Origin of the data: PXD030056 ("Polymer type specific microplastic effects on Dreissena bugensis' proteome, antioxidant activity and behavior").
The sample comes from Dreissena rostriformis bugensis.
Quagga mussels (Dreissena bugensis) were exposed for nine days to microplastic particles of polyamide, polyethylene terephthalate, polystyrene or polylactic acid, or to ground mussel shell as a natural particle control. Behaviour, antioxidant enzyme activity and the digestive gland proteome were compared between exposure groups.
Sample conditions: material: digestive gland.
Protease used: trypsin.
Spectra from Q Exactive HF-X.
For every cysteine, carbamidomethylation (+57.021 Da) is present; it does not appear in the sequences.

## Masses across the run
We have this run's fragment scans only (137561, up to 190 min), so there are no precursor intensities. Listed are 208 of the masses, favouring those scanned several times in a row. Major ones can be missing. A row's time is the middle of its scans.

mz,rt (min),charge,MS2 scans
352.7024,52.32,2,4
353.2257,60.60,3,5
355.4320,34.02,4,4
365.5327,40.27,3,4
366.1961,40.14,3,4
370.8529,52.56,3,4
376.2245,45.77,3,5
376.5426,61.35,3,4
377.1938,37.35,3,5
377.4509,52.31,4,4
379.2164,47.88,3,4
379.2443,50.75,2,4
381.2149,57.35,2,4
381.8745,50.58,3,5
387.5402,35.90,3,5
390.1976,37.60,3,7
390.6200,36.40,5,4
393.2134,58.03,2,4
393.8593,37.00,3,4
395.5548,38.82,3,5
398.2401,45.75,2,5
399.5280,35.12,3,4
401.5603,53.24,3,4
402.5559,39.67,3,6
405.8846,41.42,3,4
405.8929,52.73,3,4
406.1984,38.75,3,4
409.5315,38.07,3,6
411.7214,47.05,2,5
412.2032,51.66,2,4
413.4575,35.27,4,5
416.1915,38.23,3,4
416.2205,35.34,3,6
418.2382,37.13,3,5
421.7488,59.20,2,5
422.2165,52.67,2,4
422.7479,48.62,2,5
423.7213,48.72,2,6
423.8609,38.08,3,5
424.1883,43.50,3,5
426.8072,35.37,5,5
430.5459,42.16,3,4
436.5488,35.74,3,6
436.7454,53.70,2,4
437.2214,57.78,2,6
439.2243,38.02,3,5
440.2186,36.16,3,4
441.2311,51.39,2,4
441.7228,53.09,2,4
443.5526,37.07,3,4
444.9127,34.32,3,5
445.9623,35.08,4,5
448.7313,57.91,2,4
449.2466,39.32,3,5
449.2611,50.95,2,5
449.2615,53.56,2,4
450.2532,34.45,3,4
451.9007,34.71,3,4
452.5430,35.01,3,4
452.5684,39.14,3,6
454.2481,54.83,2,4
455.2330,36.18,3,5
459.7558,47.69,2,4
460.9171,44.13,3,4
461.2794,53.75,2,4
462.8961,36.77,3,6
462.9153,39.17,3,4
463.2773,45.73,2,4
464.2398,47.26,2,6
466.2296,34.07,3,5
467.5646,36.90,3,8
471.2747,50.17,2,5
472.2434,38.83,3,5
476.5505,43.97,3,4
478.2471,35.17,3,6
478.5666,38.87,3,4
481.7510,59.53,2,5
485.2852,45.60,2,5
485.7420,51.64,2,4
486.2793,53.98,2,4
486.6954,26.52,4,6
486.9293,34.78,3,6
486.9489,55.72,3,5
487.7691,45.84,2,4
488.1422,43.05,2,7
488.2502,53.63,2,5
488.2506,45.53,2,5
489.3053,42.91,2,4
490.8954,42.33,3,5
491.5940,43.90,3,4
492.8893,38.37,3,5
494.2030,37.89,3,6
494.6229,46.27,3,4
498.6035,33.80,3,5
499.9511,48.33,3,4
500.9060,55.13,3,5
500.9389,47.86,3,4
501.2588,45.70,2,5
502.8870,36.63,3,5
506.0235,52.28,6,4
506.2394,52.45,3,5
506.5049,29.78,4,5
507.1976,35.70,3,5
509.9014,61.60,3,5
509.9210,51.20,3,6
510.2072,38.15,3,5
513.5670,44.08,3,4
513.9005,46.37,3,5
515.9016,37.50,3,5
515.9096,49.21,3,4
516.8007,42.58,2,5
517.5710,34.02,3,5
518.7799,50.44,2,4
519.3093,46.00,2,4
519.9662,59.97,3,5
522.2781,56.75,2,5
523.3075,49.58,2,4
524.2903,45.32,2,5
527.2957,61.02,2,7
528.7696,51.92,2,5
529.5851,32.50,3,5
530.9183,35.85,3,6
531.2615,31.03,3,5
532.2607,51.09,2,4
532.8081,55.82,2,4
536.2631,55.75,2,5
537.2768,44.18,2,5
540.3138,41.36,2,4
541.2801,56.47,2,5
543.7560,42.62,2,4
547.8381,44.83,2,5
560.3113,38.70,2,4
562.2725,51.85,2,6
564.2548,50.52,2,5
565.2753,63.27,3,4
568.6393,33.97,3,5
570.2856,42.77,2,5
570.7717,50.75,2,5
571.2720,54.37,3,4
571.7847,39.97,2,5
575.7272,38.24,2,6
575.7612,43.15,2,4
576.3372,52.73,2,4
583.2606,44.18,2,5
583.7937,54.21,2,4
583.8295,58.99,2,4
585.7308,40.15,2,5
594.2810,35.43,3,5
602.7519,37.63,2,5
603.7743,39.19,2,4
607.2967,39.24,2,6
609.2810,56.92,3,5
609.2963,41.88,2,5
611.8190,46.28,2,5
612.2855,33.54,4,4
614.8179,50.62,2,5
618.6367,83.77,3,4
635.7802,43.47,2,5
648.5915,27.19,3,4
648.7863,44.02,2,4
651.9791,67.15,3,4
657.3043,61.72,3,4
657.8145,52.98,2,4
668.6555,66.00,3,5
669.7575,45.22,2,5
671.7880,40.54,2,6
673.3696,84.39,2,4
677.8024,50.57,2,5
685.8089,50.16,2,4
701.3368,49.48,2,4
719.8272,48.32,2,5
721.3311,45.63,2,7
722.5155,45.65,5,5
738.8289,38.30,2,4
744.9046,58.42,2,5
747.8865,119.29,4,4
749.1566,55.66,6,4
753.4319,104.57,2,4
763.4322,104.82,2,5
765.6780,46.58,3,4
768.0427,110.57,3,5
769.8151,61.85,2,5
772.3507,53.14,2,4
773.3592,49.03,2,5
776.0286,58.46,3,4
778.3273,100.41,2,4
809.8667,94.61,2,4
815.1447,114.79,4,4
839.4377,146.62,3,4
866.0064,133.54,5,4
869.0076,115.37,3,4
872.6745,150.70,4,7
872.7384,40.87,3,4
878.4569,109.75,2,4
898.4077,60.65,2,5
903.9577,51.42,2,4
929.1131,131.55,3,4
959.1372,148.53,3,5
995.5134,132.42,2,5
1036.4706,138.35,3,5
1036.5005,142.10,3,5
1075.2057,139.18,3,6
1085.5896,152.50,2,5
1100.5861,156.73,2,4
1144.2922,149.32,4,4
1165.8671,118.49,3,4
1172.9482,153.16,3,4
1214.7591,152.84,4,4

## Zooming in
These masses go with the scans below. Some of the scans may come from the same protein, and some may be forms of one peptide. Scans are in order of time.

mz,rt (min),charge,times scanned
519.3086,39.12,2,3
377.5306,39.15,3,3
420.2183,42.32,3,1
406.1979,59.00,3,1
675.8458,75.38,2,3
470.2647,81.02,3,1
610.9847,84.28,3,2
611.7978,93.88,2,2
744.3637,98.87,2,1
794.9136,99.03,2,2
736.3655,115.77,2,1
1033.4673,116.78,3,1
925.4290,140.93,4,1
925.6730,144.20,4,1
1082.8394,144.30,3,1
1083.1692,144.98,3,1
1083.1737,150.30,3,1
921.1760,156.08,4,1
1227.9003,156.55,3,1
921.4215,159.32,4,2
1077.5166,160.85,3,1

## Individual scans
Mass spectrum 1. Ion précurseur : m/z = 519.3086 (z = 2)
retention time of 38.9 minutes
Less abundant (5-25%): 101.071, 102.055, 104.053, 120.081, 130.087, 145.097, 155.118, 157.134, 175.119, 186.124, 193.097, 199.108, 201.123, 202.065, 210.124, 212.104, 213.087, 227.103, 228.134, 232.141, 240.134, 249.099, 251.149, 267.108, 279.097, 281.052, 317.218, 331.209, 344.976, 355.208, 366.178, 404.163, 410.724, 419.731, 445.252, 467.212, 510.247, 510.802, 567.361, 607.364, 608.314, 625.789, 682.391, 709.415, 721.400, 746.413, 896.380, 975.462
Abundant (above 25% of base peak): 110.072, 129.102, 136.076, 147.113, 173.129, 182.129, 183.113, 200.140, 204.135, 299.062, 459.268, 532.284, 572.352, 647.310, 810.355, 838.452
Annotation: 110.072 -> imm. H, 129.102 -> y1-H2O, 130.087 -> y1-NH3, 147.113 -> y1, 186.124 -> y2-H2O, 200.140 -> a2, 204.135 -> y2, 210.124 -> b2-H2O, 228.134 -> b2, 317.218 -> y3, 366.178 -> DHI internal, 567.361 -> y5, 608.314 -> b5, 682.391 -> y6, 721.400 -> b6
Top hit: NLKDHILGK [very strong, 99%]

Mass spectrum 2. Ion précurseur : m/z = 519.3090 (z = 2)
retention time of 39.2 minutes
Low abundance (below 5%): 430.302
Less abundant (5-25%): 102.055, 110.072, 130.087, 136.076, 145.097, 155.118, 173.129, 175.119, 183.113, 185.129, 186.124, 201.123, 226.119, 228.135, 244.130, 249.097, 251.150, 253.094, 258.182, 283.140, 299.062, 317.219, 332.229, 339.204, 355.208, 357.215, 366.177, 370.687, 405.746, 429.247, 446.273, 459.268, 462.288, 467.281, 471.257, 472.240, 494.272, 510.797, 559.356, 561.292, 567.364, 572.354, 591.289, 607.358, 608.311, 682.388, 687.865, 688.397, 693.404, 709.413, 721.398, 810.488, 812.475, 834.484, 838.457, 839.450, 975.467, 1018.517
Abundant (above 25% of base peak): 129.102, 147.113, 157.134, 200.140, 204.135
The same precursor as scan 1 and at about the same time. Recurring here: that scan's b2, b5, b6, y1, y2, y3, y5 and y6.
Annotation: 110.072 -> imm. H, 129.102 -> y1-H2O, 130.087 -> y1-NH3, 147.113 -> y1, 186.124 -> y2-H2O, 200.140 -> a2, 204.135 -> y2, 228.135 -> b2, 317.219 -> y3, 339.204 -> b3-NH3, 357.215 -> LKD internal, 366.177 -> DHI internal, 405.746 -> y7 2+, 430.302 -> y4, 462.288 -> y8 2+, 471.257 -> b4, 494.272 -> LKDH internal, 510.797 -> parent-NH3 2+, 567.364 -> y5, 591.289 -> b5-NH3, 608.311 -> b5, 682.388 -> y6, 693.404 -> a6, 721.398 -> b6, 810.488 -> y7, 834.484 -> b7
Top hit: NLKDHILGK [very strong, 99%]
Further peaks fit a co-eluting peptide: AIDKLDNTEINGKK (3+), giving 185.129 -> b2, 332.229 -> y3, 446.273 -> y4, 559.356 -> y5, 688.397 -> y6, 1018.517 -> y9

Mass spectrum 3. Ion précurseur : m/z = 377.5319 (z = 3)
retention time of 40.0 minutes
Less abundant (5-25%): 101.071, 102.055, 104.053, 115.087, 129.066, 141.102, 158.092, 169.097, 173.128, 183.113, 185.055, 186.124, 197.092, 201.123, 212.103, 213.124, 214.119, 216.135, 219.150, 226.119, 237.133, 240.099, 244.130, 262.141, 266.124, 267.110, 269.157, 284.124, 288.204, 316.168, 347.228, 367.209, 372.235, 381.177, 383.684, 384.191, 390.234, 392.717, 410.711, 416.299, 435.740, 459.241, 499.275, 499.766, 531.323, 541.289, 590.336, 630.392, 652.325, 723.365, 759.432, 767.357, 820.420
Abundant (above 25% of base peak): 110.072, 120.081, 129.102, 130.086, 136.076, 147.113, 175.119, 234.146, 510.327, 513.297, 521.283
Annotation: 120.081 -> imm. F, 129.102 -> y1-H2O, 130.086 -> y1-NH3, 147.113 -> y1, 186.124 -> a2, 197.092 -> b2-NH3, 214.119 -> b2, 244.130 -> y2-H2O, 262.141 -> y2, 269.157 -> y4 2+, 284.124 -> PAD internal, 381.177 -> PPAD internal, 390.234 -> y3, 410.711 -> y7 2+, 459.241 -> y8 2+, 652.325 -> y5, 723.365 -> y6, 820.420 -> y7
Top hit: VNPPADFKDK [very strong, 99%]

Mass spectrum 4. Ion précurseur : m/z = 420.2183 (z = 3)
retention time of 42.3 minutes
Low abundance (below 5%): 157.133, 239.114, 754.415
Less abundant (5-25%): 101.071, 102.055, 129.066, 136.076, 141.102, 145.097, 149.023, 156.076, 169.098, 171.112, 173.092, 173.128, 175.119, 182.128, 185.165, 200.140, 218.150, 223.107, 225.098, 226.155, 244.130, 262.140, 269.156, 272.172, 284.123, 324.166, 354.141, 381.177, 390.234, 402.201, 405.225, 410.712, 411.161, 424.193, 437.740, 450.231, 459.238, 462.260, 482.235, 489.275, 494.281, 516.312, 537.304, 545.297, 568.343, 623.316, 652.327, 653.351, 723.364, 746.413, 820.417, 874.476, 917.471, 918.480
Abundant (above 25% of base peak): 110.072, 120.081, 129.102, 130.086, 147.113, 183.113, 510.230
Relative to scan 3, this peptide measures about 128.06 Da heavier. Recurring here: scan 3's y2, y3, y4 2+, y5, y6, y7, y7 2+ and y8 2+.
Annotation: 101.071 -> a1, 120.081 -> imm. F, 129.102 -> y1-H2O, 130.086 -> y1-NH3, 147.113 -> y1, 200.140 -> a2, 244.130 -> y2-H2O, 262.140 -> y2, 269.156 -> y4 2+, 284.123 -> PAD internal, 324.166 -> b3-H2O, 381.177 -> PPAD internal, 390.234 -> y3, 402.201 -> y7-NH3 2+, 410.712 -> y7 2+, 450.231 -> y8-H2O 2+, 459.238 -> y8 2+, 537.304 -> y4, 652.327 -> y5, 723.364 -> y6, 820.417 -> y7, 917.471 -> y8
Top hit: QVNPPADFKDK [very strong, 99%]

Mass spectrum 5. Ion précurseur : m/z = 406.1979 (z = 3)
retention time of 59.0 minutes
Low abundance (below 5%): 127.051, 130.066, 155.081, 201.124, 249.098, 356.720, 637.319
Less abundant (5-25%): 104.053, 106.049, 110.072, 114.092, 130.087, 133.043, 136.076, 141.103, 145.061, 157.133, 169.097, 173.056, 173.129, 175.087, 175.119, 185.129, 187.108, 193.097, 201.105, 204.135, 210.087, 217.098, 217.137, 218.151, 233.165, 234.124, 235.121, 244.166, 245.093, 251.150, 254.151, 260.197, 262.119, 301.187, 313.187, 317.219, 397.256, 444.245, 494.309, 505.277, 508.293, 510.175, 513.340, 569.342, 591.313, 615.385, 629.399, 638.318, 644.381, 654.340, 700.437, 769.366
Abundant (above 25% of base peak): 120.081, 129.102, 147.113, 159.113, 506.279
Annotation: 110.072 -> imm. H, 120.081 -> imm. F, 129.102 -> y1-H2O, 130.087 -> y1-NH3, 133.043 -> imm. C(cam), 147.113 -> y1, 159.113 -> a2, 169.097 -> b2-H2O, 187.108 -> b2, 260.197 -> y2, 397.256 -> y3, 494.309 -> y4, 510.175 -> DCPH internal, 637.319 -> y5-NH3, 654.340 -> y5, 769.366 -> y6
Top hit: SVNFDCPHLK [very strong, 99%]

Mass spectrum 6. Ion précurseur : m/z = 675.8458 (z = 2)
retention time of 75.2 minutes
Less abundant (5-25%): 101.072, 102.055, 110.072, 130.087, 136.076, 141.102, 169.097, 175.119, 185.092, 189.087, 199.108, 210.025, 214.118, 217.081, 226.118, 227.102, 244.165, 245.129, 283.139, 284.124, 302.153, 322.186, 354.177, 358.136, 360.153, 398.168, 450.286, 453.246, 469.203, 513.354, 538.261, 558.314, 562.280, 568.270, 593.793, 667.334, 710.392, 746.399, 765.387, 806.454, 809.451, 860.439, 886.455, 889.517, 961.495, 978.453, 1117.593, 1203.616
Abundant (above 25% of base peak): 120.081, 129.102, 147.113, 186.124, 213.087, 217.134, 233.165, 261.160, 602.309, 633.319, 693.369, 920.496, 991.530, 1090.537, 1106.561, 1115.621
Annotation: 102.055 -> imm. E, 120.081 -> imm. F, 129.102 -> y1-H2O, 130.087 -> y1-NH3, 147.113 -> y1, 217.134 -> a2, 245.129 -> b2, 284.124 -> PDA internal, 360.153 -> b3, 398.168 -> PDAN internal, 450.286 -> y3, 602.309 -> y10 2+, 667.334 -> parent-NH3 2+, 693.369 -> y5, 806.454 -> y6, 920.496 -> y7, 991.530 -> y8, 1106.561 -> y9, 1203.616 -> y10
Top hit: FPDANLNEFRK [very strong, 99%]

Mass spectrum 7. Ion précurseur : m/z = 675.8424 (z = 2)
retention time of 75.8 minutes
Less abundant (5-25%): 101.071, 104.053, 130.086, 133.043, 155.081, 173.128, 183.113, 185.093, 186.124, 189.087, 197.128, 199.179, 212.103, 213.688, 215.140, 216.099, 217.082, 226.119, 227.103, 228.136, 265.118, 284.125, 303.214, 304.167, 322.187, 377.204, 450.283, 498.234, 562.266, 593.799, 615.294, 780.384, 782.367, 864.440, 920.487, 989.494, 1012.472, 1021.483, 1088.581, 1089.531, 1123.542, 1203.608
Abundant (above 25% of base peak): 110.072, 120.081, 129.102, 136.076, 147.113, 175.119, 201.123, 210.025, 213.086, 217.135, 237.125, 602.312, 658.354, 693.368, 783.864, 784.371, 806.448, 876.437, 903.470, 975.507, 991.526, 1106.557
The same precursor as scan 6. The peaks in common include scan 6's y3, y5, y6, y7, y8, y9, y10 and y10 2+.
Annotation: 120.081 -> imm. F, 129.102 -> y1-H2O, 130.086 -> y1-NH3, 147.113 -> y1, 217.135 -> a2, 284.125 -> PDA internal, 303.214 -> y2, 450.283 -> y3, 593.799 -> y10-NH3 2+, 602.312 -> y10 2+, 693.368 -> y5, 806.448 -> y6, 903.470 -> y7-NH3, 920.487 -> y7, 991.526 -> y8, 1089.531 -> y9-NH3, 1106.557 -> y9, 1203.608 -> y10
Top hit: FPDANLNEFRK [very strong, 99%]

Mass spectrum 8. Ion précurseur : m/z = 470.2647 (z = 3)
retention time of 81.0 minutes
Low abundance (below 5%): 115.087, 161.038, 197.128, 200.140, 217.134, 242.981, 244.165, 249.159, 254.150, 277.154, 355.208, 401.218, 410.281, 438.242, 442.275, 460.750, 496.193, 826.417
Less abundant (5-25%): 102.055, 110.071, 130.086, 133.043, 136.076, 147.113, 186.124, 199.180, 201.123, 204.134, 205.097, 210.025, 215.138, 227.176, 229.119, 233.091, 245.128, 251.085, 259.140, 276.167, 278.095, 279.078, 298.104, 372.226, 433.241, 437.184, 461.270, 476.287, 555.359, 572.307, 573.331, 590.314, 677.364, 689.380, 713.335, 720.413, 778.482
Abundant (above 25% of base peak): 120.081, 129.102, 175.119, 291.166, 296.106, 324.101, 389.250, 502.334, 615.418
Annotation: 102.055 -> imm. E, 120.081 -> imm. F, 129.102 -> y1-H2O, 130.086 -> y1-NH3, 136.076 -> imm. Y, 147.113 -> y1, 186.124 -> y2-H2O, 200.140 -> b2, 204.134 -> y2, 291.166 -> y3, 461.270 -> y5, 476.287 -> b4, 572.307 -> y6-H2O, 590.314 -> y6, 689.380 -> y7, 720.413 -> b6
Top hit: AKIYPFVEGISGK [very strong, 99%]
Further peaks fit a co-eluting peptide: CYLILTR (2+), giving 175.119 -> y1, 276.167 -> y2, 324.101 -> b2, 389.250 -> y3, 437.184 -> b3, 502.334 -> y4, 615.418 -> y5, 778.482 -> y6

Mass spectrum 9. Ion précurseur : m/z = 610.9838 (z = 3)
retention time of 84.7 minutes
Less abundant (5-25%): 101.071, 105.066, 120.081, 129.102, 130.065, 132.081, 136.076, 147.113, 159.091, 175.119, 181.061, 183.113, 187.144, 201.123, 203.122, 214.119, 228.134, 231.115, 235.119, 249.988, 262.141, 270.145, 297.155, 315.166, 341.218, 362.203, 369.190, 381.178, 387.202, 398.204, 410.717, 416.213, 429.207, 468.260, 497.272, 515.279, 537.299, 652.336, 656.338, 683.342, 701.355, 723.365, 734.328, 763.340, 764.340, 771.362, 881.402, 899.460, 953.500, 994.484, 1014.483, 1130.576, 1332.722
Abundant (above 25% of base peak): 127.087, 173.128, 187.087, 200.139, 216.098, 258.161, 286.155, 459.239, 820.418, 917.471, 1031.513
Compared with scan 4, this peptide measures about 572.30 Da heavier. The peaks in common include scan 4's y2, y4, y5, y6, y7, y7 2+, y8 and y8 2+.
Annotation: 101.071 -> imm. Q, 120.081 -> imm. F, 129.102 -> y1-H2O, 147.113 -> y1, 159.091 -> imm. W, 173.128 -> TV-CO internal, 183.113 -> TV-H2O internal, 200.139 -> QV-CO internal, 201.123 -> TV internal, 214.119 -> VN internal, 216.098 -> SQ internal, 228.134 -> QV internal, 258.161 -> a2, 262.141 -> y2, 286.155 -> b2, 297.155 -> VSQ-H2O internal, 315.166 -> VSQ internal, 369.190 -> b3-H2O, 381.178 -> PPAD internal, 387.202 -> b3, 410.717 -> y7 2+, 416.213 -> TVSQ internal, 429.207 -> SQVN internal, 459.239 -> y8 2+, 468.260 -> b4-H2O, 537.299 -> y4, 652.336 -> y5, 656.338 -> PPADFK internal, 683.342 -> b6-H2O, 701.355 -> b6, 723.365 -> y6, 820.418 -> y7, 899.460 -> y8-H2O, 917.471 -> y8, 1014.483 -> y9-NH3, 1031.513 -> y9, 1130.576 -> y10
Top hit: VWTVSQVNPPADFKDK [very strong, 99%]

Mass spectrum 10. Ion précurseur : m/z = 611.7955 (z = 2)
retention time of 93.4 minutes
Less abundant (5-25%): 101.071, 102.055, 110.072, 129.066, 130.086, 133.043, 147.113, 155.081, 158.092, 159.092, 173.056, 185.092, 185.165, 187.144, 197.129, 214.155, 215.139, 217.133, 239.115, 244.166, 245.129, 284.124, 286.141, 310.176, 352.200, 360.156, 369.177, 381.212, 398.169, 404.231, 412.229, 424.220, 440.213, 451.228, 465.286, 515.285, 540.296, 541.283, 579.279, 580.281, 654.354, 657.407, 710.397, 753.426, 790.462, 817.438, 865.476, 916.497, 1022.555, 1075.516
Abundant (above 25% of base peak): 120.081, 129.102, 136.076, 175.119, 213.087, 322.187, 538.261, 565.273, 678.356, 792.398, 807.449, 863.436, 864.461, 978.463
Compared with scan 7, this peptide measures about 128.09 Da lighter. Shifted by that mass: that scan's y2 to 175.119 (y1 here), y3 to 322.187 (y2 here), y5 to 565.273 (y4 here), y6 to 678.356 (y5 here), y7 to 792.398 (y6 here).
Annotation: 102.055 -> imm. E, 120.081 -> imm. F, 158.092 -> y1-NH3, 175.119 -> y1, 185.092 -> PD-CO internal, 213.087 -> PD internal, 217.133 -> a2, 245.129 -> b2, 284.124 -> PDA internal, 322.187 -> y2, 360.156 -> b3, 398.169 -> PDAN internal, 451.228 -> y3, 538.261 -> y9 2+, 565.273 -> y4, 678.356 -> y5, 792.398 -> y6, 863.436 -> y7, 978.463 -> y8, 1075.516 -> y9
Top hit: FPDANLNEFR [very strong, 99%]

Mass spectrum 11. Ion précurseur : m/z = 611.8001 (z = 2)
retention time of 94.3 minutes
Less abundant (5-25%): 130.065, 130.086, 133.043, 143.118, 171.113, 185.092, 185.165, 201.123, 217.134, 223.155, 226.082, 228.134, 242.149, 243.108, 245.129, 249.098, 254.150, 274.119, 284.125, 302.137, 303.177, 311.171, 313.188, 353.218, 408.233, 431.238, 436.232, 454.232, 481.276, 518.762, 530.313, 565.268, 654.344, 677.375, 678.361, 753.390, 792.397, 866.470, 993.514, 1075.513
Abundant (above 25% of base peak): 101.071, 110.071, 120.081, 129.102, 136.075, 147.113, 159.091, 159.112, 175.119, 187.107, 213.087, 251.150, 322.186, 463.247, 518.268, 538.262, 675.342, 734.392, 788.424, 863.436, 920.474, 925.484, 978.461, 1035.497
Same precursor as scan 10. The peaks in common include that scan's y2, y4, y5, y6, y7, y8, y9 and y9 2+.
Annotation: 120.081 -> imm. F, 175.119 -> y1, 217.134 -> a2, 245.129 -> b2, 284.125 -> PDA internal, 322.186 -> y2, 538.262 -> y9 2+, 565.268 -> y4, 678.361 -> y5, 792.397 -> y6, 863.436 -> y7, 978.461 -> y8, 1075.513 -> y9
Top hit: FPDANLNEFR [strong, 90%]

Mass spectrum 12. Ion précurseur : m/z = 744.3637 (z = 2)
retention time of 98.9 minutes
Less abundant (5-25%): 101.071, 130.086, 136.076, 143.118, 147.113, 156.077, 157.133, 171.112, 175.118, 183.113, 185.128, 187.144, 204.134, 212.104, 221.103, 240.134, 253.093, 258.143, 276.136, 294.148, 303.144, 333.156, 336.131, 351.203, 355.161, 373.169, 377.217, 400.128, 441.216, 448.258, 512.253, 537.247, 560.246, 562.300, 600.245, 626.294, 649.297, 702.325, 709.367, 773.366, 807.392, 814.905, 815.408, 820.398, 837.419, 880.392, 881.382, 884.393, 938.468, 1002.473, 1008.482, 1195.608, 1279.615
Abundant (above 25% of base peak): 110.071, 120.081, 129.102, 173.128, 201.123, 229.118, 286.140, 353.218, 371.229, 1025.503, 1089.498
Annotation: 101.071 -> imm. Q, 120.081 -> imm. F, 129.102 -> y1-H2O, 130.086 -> y1-NH3, 147.113 -> y1, 201.123 -> a2, 229.118 -> b2, 258.143 -> a3, 276.136 -> y2-H2O, 286.140 -> b3, 294.148 -> y2, 333.156 -> FNA internal, 373.169 -> DGIS internal, 377.217 -> y3-CH4SO, 441.216 -> y3, 448.258 -> y4-CH4SO, 512.253 -> y4, 562.300 -> y5-CH4SO, 626.294 -> y5, 709.367 -> y6-CH4SO, 773.366 -> y6, 837.419 -> y7-CH4SO, 884.393 -> y7-NH3, 938.468 -> y8-CH4SO, 1002.473 -> y8, 1025.503 -> y9-CH4SO, 1089.498 -> y9, 1195.608 -> y11-CH4SO
Top hit: IDGISTQFNAFM[Oxidation]K [very strong, 99%]

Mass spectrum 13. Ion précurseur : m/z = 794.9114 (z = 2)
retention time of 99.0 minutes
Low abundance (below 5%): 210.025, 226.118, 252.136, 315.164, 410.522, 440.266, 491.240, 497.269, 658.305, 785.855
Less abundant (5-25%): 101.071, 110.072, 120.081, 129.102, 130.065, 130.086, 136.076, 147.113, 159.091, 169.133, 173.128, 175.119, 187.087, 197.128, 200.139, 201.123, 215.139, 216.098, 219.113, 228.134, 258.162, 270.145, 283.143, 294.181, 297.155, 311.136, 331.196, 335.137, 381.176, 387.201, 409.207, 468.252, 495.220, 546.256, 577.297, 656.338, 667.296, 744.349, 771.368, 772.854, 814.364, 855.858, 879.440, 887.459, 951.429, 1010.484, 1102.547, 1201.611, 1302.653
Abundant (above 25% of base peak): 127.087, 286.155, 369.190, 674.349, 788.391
Annotation: 101.071 -> imm. Q, 120.081 -> imm. F, 129.102 -> y1-H2O, 130.086 -> y1-NH3, 147.113 -> y1, 159.091 -> imm. W, 173.128 -> TV-CO internal, 200.139 -> QV-CO internal, 201.123 -> TV internal, 216.098 -> SQ internal, 228.134 -> QV internal, 258.162 -> a2, 286.155 -> b2, 294.181 -> y2, 297.155 -> VSQ-H2O internal, 315.164 -> VSQ internal, 369.190 -> b3-H2O, 381.176 -> PPAD internal, 387.201 -> b3, 409.207 -> y3, 577.297 -> y5, 656.338 -> y6-H2O, 674.349 -> y6, 771.368 -> y7-NH3, 788.391 -> y7, 887.459 -> y8, 1102.547 -> y10, 1201.611 -> y11, 1302.653 -> y12
Top hit: VWTVSQVNPPADFK as its M+1 isotope [very strong, 99%]

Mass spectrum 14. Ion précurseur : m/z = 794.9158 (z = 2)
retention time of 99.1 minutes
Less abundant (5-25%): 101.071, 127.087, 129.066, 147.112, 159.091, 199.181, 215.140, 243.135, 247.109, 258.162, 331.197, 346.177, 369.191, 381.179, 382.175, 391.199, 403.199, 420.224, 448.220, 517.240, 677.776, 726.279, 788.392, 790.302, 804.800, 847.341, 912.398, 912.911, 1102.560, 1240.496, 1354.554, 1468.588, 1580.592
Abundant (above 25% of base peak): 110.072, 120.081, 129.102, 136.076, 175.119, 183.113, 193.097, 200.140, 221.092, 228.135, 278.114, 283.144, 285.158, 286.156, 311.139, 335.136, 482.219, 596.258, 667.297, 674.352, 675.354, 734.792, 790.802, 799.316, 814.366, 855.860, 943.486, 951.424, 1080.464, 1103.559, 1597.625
Annotation: 101.071 -> imm. Q, 120.081 -> imm. F, 129.102 -> y1-H2O, 147.112 -> y1, 159.091 -> imm. W, 258.162 -> a2, 286.156 -> b2, 369.191 -> b3-H2O, 391.199 -> y3-H2O, 674.352 -> y6, 675.354 -> y6 M+1, 788.392 -> y7, 1102.560 -> y10, 1103.559 -> y10 M+1
Top hit: VWTVSQVNPPADFK as its M+1 isotope [moderate, 80%]

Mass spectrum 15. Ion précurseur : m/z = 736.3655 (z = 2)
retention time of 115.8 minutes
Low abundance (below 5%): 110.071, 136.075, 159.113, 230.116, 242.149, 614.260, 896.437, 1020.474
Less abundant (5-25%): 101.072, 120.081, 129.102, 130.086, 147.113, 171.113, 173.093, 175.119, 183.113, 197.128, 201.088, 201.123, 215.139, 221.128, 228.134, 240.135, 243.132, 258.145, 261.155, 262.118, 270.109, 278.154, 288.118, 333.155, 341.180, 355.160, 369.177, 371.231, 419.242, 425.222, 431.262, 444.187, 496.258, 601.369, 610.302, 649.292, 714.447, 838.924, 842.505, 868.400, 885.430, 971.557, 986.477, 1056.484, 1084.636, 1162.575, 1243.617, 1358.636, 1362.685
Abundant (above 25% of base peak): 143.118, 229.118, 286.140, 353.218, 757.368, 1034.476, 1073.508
Against scan 12, this peptide measures about 16.00 Da lighter. Shared peaks include scan 12's b2, b3 and y1. Moved by the same mass: that scan's y2 to 278.154, y3 to 425.222, y4 to 496.258, y5 to 610.302, y6 to 757.368.
Annotation: 101.072 -> imm. Q, 120.081 -> imm. F, 129.102 -> y1-H2O, 130.086 -> y1-NH3, 143.118 -> GI-CO internal, 147.113 -> y1, 171.113 -> GI internal, 201.123 -> a2, 229.118 -> b2, 230.116 -> TQ internal, 258.145 -> a3, 262.118 -> FN internal, 278.154 -> y2, 286.140 -> b3, 333.155 -> FNA internal, 425.222 -> y3, 496.258 -> y4, 610.302 -> y5, 757.368 -> y6, 868.400 -> y7-NH3, 885.430 -> y7, 986.477 -> y8, 1056.484 -> y9-NH3, 1073.508 -> y9, 1243.617 -> y11, 1358.636 -> y12
Top hit: IDGISTQFNAFMK [very strong, 99%]
Further peaks fit a co-eluting peptide: AESVLEQIGIAVNK (2+), giving 201.088 -> b2, 261.155 -> y2, 288.118 -> b3, 431.262 -> y4, 601.369 -> y6, 714.447 -> y7, 842.505 -> y8, 971.557 -> y9, 1084.636 -> y10

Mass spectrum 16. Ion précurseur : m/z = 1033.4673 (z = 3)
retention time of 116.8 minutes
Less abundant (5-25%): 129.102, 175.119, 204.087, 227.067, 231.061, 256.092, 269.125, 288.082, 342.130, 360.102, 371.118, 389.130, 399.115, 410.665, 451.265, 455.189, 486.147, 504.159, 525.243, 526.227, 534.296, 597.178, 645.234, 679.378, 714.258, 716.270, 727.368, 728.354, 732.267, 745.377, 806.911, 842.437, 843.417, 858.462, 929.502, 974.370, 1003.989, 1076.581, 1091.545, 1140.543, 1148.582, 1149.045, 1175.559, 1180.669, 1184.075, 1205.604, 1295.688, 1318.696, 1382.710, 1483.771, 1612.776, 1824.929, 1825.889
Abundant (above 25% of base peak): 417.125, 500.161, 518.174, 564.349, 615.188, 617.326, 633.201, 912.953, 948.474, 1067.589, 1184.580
Annotation: 175.119 -> y1, 227.067 -> b2-H2O, 231.061 -> DD internal, 288.082 -> DDG internal, 342.130 -> PDE internal, 360.102 -> b3, 389.130 -> a4, 399.115 -> b4-H2O, 417.125 -> b4, 451.265 -> y3, 500.161 -> b5-H2O, 518.174 -> b5, 534.296 -> y8 2+, 564.349 -> y4, 615.188 -> b6-H2O, 617.326 -> PKYDL internal, 633.201 -> b6, 645.234 -> PDETSD internal, 679.378 -> y5, 714.258 -> b7-H2O, 732.267 -> b7, 806.911 -> y13 2+, 842.437 -> y6, 912.953 -> y15 2+, 948.474 -> y16 2+, 974.370 -> b10, 1003.989 -> y17-NH3 2+, 1067.589 -> y8, 1091.545 -> y19 2+, 1175.559 -> y21-NH3 2+, 1180.669 -> y9, 1184.075 -> y21 2+, 1184.580 -> y21 2+ M+1, 1295.688 -> y10, 1382.710 -> y11, 1483.771 -> y12, 1824.929 -> y15
Top hit: [Acetyl]-SDDGTDVANGTQAPDETSDIPKYDLYIR [strong, 90%]

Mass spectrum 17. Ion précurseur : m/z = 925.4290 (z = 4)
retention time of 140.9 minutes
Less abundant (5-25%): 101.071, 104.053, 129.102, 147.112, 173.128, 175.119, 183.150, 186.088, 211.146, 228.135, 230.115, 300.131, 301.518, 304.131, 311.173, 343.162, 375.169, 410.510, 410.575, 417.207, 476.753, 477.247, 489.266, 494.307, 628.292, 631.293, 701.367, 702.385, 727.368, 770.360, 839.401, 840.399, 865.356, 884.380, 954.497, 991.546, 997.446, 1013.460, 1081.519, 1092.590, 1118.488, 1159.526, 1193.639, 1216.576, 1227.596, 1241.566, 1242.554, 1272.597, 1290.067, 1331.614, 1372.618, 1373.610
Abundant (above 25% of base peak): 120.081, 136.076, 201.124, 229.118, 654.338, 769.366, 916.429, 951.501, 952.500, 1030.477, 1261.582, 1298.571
Annotation: 101.071 -> imm. Q, 104.053 -> imm. M, 120.081 -> imm. F, 129.102 -> y1-H2O, 147.112 -> y1, 186.088 -> GQ internal, 201.124 -> a2, 228.135 -> IN internal, 229.118 -> b2, 300.131 -> NGQ internal, 304.131 -> GVM[Oxidation] internal, 343.162 -> b3, 375.169 -> AGVM[Oxidation] internal, 494.307 -> y4, 628.292 -> PESADK internal, 654.338 -> y5, 769.366 -> y6, 916.429 -> y7, 1013.460 -> y8-NH3, 1030.477 -> y8, 1216.576 -> y10, 1241.566 -> b23 2+, 1290.067 -> y22-NH3 2+, 1331.614 -> y11
Top hit: DINGQSIAGVM[Oxidation]PESADKVEDFFDSVNFDCPHLK as its M+1 isotope [strong, 85%]

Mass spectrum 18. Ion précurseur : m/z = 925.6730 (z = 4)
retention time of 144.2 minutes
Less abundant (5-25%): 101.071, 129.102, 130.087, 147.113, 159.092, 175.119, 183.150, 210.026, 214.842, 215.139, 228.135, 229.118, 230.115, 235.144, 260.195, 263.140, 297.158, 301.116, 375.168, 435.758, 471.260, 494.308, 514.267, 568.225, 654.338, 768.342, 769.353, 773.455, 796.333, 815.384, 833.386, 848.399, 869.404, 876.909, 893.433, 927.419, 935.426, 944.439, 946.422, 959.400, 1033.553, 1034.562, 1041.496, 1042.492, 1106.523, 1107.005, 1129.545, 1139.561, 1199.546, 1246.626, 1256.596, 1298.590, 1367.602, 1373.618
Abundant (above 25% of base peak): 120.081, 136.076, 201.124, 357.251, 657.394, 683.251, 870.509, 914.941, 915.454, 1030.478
Annotation: 101.071 -> imm. Q, 120.081 -> imm. F, 129.102 -> y1-H2O, 130.087 -> y1-NH3, 147.113 -> y1, 201.124 -> a2, 228.135 -> AGV internal, 229.118 -> b2, 260.195 -> y2, 301.116 -> N[Deamidated]GQ internal, 375.168 -> AGVM[Oxidation] internal, 494.308 -> y4, 654.338 -> y5, 1030.478 -> y8, 1129.545 -> y9, 1199.546 -> y10-NH3, 1298.590 -> y22 2+
Top hit: DIN[Deamidated]GQSIAGVM[Oxidation]PESADKVEDFFDSVNFDCPHLK as its M+1 isotope [moderate, 65%]; alternatively DINGQSIAGVM[Oxidation]PESADKVEDFFDSVNFDCPHLK as its M+2 isotope [very weak, 20%]

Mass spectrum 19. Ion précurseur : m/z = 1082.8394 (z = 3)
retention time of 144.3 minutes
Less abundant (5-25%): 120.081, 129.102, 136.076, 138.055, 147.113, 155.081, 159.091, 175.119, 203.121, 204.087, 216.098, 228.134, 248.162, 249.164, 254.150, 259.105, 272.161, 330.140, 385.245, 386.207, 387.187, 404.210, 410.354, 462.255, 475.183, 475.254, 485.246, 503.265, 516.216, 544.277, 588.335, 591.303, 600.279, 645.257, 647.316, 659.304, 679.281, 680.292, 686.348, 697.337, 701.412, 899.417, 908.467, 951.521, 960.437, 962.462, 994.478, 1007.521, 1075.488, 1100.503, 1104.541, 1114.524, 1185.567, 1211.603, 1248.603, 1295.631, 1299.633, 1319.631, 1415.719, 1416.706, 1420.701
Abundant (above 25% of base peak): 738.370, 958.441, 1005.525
Annotation: 120.081 -> imm. F, 129.102 -> y1-H2O, 136.076 -> imm. Y, 147.113 -> y1, 254.150 -> b3-H2O, 272.161 -> b3, 385.245 -> b4, 386.207 -> y3-H2O, 387.187 -> y3-NH3, 404.210 -> y3, 475.254 -> y4, 588.335 -> y5, 701.412 -> y6, 951.521 -> y8, 1100.503 -> b11, 1415.719 -> y12
Top hit: ASLIDNETQGACPMSQQGFM[Oxidation]LSYILAQEK [strong, 85%]

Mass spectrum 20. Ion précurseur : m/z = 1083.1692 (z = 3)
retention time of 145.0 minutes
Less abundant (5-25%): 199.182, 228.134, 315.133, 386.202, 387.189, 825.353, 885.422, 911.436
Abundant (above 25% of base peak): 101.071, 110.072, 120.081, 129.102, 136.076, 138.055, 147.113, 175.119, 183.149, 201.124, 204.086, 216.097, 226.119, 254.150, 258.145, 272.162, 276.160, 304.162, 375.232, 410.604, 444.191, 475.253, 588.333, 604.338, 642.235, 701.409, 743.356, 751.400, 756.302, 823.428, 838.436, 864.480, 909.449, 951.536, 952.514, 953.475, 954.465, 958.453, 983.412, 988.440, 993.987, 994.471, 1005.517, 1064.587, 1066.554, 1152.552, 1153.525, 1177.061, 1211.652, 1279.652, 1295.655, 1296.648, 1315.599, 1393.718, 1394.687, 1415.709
Annotation: 101.071 -> imm. Q, 120.081 -> imm. F, 129.102 -> y1-H2O, 136.076 -> imm. Y, 147.113 -> y1, 254.150 -> b3-H2O, 258.145 -> y2-H2O, 272.162 -> b3, 276.160 -> y2, 386.202 -> y3-H2O, 387.189 -> y3-NH3, 444.191 -> PMSQ internal, 475.253 -> y4, 588.333 -> y5, 701.409 -> y6, 743.356 -> b7, 864.480 -> y7, 954.465 -> b9-H2O, 993.987 -> y17 2+, 1064.587 -> y9, 1211.652 -> y10, 1415.709 -> y12
Top hit: ASLIDNETQGACPMSQQGFM[Oxidation]LSYILAQEK as its M+1 isotope [very weak, 25%]; alternatively ASLIDNETQ[Deamidated]GACPMSQQGFM[Oxidation]LSYILAQEK [very weak, 20%]; alternatively ASLIDNETQGACPMSQ[Deamidated]QGFM[Oxidation]LSYILAQEK [very weak, 20%]; alternatively ASLIDNETQGACPMSQQ[Deamidated]GFM[Oxidation]LSYILAQEK [very weak, 15%]

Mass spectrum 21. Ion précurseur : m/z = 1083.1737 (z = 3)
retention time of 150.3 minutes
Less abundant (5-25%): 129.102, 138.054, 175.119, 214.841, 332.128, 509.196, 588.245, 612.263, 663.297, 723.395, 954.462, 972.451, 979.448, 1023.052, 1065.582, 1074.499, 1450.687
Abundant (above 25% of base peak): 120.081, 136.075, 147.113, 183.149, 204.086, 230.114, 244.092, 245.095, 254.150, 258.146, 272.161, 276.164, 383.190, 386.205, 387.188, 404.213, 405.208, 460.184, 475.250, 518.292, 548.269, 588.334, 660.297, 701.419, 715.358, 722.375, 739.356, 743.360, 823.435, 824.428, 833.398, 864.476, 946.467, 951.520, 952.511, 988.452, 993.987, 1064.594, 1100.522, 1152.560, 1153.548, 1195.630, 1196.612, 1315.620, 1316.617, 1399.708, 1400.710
Annotation: 120.081 -> imm. F, 129.102 -> y1-H2O, 136.075 -> imm. Y, 147.113 -> y1, 230.114 -> TQ internal, 244.092 -> NE internal, 245.095 -> PM[Oxidation] internal, 254.150 -> b3-H2O, 258.146 -> y2-H2O, 272.161 -> b3, 332.128 -> PM[Oxidation]S internal, 386.205 -> y3-H2O, 387.188 -> y3-NH3, 404.213 -> y3, 460.184 -> PM[Oxidation]SQ internal, 475.250 -> y4, 588.245 -> PM[Oxidation]SQQ internal, 588.334 -> y5, 701.419 -> y6, 715.358 -> a7, 743.360 -> b7, 864.476 -> y7, 951.520 -> y8, 954.462 -> b9-H2O, 972.451 -> b9, 993.987 -> y17 2+, 1064.594 -> y9, 1100.522 -> b11, 1195.630 -> y10, 1399.708 -> y12, 1400.710 -> y12 M+1
Top hit: ASLIDNETQGACPM[Oxidation]SQQGFMLSYILAQEK as its M+1 isotope [strong, 85%]; alternatively ASLIDNETQGACP[Oxidation]MSQQGFMLSYILAQEK as its M+1 isotope [very weak, 10%]

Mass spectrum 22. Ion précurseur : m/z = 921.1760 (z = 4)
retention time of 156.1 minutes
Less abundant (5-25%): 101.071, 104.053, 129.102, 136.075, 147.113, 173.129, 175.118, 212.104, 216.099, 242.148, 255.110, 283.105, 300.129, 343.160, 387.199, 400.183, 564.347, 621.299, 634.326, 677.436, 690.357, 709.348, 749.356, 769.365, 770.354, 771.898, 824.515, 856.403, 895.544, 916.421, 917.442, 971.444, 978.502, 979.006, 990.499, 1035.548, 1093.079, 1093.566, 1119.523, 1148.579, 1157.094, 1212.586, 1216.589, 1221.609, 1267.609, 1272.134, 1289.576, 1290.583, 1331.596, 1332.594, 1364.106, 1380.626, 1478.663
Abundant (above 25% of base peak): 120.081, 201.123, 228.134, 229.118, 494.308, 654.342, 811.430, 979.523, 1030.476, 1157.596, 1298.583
Compared with scan 5, this peptide measures about 2465.10 Da heavier. Recurring here: scan 5's y1, y4, y5 and y6.
Annotation: 101.071 -> imm. Q, 104.053 -> imm. M, 120.081 -> imm. F, 129.102 -> y1-H2O, 147.113 -> y1, 201.123 -> a2, 216.099 -> QS internal, 228.134 -> IN internal, 229.118 -> b2, 242.148 -> IAG internal, 300.129 -> NGQ internal, 343.160 -> b3, 400.183 -> b4, 494.308 -> y4, 654.342 -> y5, 769.365 -> y6, 1030.476 -> y8, 1289.576 -> y22-H2O 2+, 1298.583 -> y22 2+, 1331.596 -> y11, 1332.594 -> y11 M+1, 1364.106 -> y23 2+, 1478.663 -> y12
Top hit: DINGQSIAGVMPESADKVEDFFDSVNFDCPHLK [strong, 90%]

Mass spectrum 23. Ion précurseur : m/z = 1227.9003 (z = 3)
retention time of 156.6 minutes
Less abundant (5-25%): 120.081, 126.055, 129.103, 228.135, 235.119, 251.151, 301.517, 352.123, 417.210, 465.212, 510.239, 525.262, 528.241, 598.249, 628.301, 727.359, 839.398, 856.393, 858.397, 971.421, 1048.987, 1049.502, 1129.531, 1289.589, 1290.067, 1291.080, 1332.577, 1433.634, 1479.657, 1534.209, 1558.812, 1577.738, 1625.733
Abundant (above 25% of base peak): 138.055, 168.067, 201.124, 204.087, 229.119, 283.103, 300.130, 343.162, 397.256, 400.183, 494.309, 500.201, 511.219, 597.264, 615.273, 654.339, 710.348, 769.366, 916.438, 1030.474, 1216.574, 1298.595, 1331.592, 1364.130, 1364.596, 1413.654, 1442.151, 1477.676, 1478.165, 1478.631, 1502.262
Same neutral mass as scan 22, in a different charge state and at about the same time. The peaks in common include scan 22's b4, y4, y5, y6, y8, y11, y22 2+ and y23 2+.
Annotation: 120.081 -> imm. F, 129.103 -> y1-H2O, 201.124 -> a2, 228.135 -> IN internal, 229.119 -> b2, 235.119 -> PH internal, 251.151 -> HL internal, 300.130 -> NGQ internal, 343.162 -> b3, 397.256 -> y3, 400.183 -> b4, 494.309 -> y4, 500.201 -> PESAD internal, 510.239 -> b5-H2O, 511.219 -> b5-NH3, 528.241 -> b5, 597.264 -> b6-H2O, 598.249 -> b6-NH3, 615.273 -> b6, 654.339 -> y5, 710.348 -> b7-H2O, 769.366 -> y6, 839.398 -> b9-NH3, 916.438 -> y7, 1030.474 -> y8, 1048.987 -> y17 2+, 1129.531 -> y9, 1216.574 -> y10, 1289.589 -> y22-H2O 2+, 1290.067 -> y22-NH3 2+, 1298.595 -> y22 2+, 1331.592 -> y11, 1364.130 -> y23 2+, 1413.654 -> y24 2+, 1433.634 -> y25-NH3 2+, 1442.151 -> y25 2+, 1477.676 -> y26 2+, 1478.165 -> y26 2+ M+1, 1534.209 -> y27 2+, 1577.738 -> y28 2+, 1625.733 -> y13
Top hit: DINGQSIAGVMPESADKVEDFFDSVNFDCPHLK [very strong, 99%]

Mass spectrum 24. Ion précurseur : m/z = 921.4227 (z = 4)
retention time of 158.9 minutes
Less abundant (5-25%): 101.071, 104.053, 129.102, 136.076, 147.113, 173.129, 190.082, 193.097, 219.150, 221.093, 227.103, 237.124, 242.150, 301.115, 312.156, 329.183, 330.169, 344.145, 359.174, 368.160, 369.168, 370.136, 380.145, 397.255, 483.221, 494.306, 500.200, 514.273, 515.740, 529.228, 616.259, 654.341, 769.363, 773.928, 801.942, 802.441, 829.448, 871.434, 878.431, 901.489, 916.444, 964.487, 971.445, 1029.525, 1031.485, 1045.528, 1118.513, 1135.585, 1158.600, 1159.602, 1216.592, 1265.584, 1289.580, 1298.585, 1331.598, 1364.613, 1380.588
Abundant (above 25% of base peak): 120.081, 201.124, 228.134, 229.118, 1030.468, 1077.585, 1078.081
Compared with scan 23, the neutral mass is about 0.98 Da heavier. Recurring here: scan 23's y4, y5, y6, y7, y8, y10, y11 and y22 2+. Shifted by that mass: scan 23's b3 to 344.145, b5 to 529.228, b6 to 616.259.
Annotation: 101.071 -> imm. Q, 104.053 -> imm. M, 120.081 -> imm. F, 129.102 -> y1-H2O, 147.113 -> y1, 201.124 -> a2, 227.103 -> PE internal, 228.134 -> AGV internal, 229.118 -> b2, 242.150 -> IAG internal, 301.115 -> N[Deamidated]GQ internal, 329.183 -> QSI internal, 344.145 -> b3, 359.174 -> AGVM internal, 397.255 -> y3, 494.306 -> y4, 500.200 -> PESAD internal, 515.740 -> y8 2+, 529.228 -> b5, 616.259 -> b6, 654.341 -> y5, 769.363 -> y6, 916.444 -> y7, 1030.468 -> y8, 1216.592 -> y10, 1289.580 -> y22-H2O 2+, 1298.585 -> y22 2+, 1331.598 -> y11
Top hit: DIN[Deamidated]GQSIAGVMPESADKVEDFFDSVNFDCPHLK [strong, 90%]

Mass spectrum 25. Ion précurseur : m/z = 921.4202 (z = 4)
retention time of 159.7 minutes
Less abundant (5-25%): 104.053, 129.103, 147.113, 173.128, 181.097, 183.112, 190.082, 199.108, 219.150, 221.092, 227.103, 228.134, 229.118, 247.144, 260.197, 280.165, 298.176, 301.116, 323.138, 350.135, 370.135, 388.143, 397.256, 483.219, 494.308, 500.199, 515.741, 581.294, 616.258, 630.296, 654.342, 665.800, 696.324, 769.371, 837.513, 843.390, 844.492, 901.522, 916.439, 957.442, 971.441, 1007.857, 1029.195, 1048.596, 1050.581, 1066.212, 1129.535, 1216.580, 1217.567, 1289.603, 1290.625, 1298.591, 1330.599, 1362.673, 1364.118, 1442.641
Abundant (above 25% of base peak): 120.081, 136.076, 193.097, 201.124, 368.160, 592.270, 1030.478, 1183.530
Same precursor as scan 24. The peaks in common include scan 24's y4, y5, y6, y7, y8, y8 2+, y10 and y22 2+.
Annotation: 104.053 -> imm. M, 120.081 -> imm. F, 129.103 -> y1-H2O, 147.113 -> y1, 199.108 -> PE-CO internal, 201.124 -> a2, 227.103 -> PE internal, 228.134 -> AGV internal, 229.118 -> b2, 260.197 -> y2, 301.116 -> N[Deamidated]GQ internal, 350.135 -> FDS internal, 397.256 -> y3, 494.308 -> y4, 500.199 -> PESAD internal, 515.741 -> y8 2+, 616.258 -> b6, 654.342 -> y5, 769.371 -> y6, 916.439 -> y7, 1030.478 -> y8, 1129.535 -> y9, 1216.580 -> y10, 1298.591 -> y22 2+, 1364.118 -> y23 2+
Top hit: DIN[Deamidated]GQSIAGVMPESADKVEDFFDSVNFDCPHLK [moderate, 80%]; alternatively DINGQ[Deamidated]SIAGVMPESADKVEDFFDSVNFDCPHLK [very weak, 5%]

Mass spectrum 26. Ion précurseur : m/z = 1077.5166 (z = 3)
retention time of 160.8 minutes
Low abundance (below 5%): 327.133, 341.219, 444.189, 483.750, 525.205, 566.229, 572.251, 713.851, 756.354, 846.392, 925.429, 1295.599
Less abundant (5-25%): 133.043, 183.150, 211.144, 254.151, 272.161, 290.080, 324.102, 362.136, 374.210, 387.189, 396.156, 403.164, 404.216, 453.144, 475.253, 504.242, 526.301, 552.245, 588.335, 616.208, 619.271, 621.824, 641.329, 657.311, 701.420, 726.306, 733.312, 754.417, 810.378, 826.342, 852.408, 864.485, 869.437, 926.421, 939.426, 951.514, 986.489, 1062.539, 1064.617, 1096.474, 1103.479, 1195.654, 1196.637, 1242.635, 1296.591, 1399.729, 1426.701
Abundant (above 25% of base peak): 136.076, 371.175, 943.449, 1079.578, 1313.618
Compared with scan 19, the neutral mass is about 15.97 Da lighter. Shared peaks include scan 19's b3, y3, y4, y5, y6 and y8. Moved by the same mass: that scan's y12 to 1399.729.
Annotation: 133.043 -> imm. C(cam), 136.076 -> imm. Y, 254.151 -> b3-H2O, 272.161 -> b3, 387.189 -> y3-NH3, 404.216 -> y3, 475.253 -> y4, 588.335 -> y5, 701.420 -> y6, 864.485 -> y7, 951.514 -> y8, 1064.617 -> y9, 1195.654 -> y10, 1399.729 -> y12
Top hit: ASLIDNETQGACPMSQQGFMLSYILAQEK [strong, 90%]

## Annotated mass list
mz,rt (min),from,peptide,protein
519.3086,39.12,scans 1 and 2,NLKDHILGK,Chloride intracellular channel (A0A9D4D3I0)
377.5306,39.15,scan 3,VNPPADFKDK,Chloride intracellular channel (A0A9D4D3I0)
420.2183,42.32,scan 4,QVNPPADFKDK,Chloride intracellular channel (A0A9D4D3I0)
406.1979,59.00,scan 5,SVNFDCPHLK,Chloride intracellular channel (A0A9D4D3I0)
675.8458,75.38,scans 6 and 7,FPDANLNEFRK,Chloride intracellular channel (A0A9D4D3I0)
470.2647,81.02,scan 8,AKIYPFVEGISGK,Chloride intracellular channel (A0A9D4D3I0)
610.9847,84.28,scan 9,VWTVSQVNPPADFKDK,Chloride intracellular channel (A0A9D4D3I0)
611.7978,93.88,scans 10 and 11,FPDANLNEFR,Chloride intracellular channel (A0A9D4D3I0)
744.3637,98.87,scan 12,IDGISTQFNAFM[Oxidation]K,Chloride intracellular channel (A0A9D4D3I0)
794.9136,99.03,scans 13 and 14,VWTVSQVNPPADFK as its M+1 isotope,Chloride intracellular channel (A0A9D4D3I0)
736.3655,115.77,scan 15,IDGISTQFNAFMK,Chloride intracellular channel (A0A9D4D3I0)
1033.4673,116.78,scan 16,[Acetyl]-SDDGTDVANGTQAPDETSDIPKYDLYIR,Chloride intracellular channel (A0A9D4D3I0)
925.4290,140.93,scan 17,DINGQSIAGVM[Oxidation]PESADKVEDFFDSVNFDCPHLK as its M+1 isotope,Chloride intracellular channel (A0A9D4D3I0)
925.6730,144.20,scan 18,DIN[Deamidated]GQSIAGVM[Oxidation]PESADKVEDFFDSVNFDCPHLK as its M+1 isotope (uncertain),Chloride intracellular channel (A0A9D4D3I0)
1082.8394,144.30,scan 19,ASLIDNETQGACPMSQQGFM[Oxidation]LSYILAQEK,Chloride intracellular channel (A0A9D4D3I0)
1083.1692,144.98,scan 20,ASLIDNETQGACPMSQQGFM[Oxidation]LSYILAQEK as its M+1 isotope (uncertain),Chloride intracellular channel (A0A9D4D3I0)
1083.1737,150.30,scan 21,ASLIDNETQGACPM[Oxidation]SQQGFMLSYILAQEK as its M+1 isotope (site uncertain),Chloride intracellular channel (A0A9D4D3I0)
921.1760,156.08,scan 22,DINGQSIAGVMPESADKVEDFFDSVNFDCPHLK,Chloride intracellular channel (A0A9D4D3I0)
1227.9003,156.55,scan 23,DINGQSIAGVMPESADKVEDFFDSVNFDCPHLK,Chloride intracellular channel (A0A9D4D3I0)
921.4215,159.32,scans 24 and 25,DIN[Deamidated]GQSIAGVMPESADKVEDFFDSVNFDCPHLK,Chloride intracellular channel (A0A9D4D3I0)
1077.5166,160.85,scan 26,ASLIDNETQGACPMSQQGFMLSYILAQEK,Chloride intracellular channel (A0A9D4D3I0)

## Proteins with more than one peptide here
- Scans 1, 2, 3, 4, 5, 6, 7, 8, 9, 10, 11, 12, 13, 15, 16, 17, 18, 19, 20, 21, 22, 23, 24, 25 and 26: 13 peptides of Chloride intracellular channel (DPMN_043868, A0A9D4D3I0, Dreissena polymorpha). These scans cover residues 2-58, 64-79, 82-127, 131-152 and 248-258 of its 303 residues. Scan 14 may belong here too.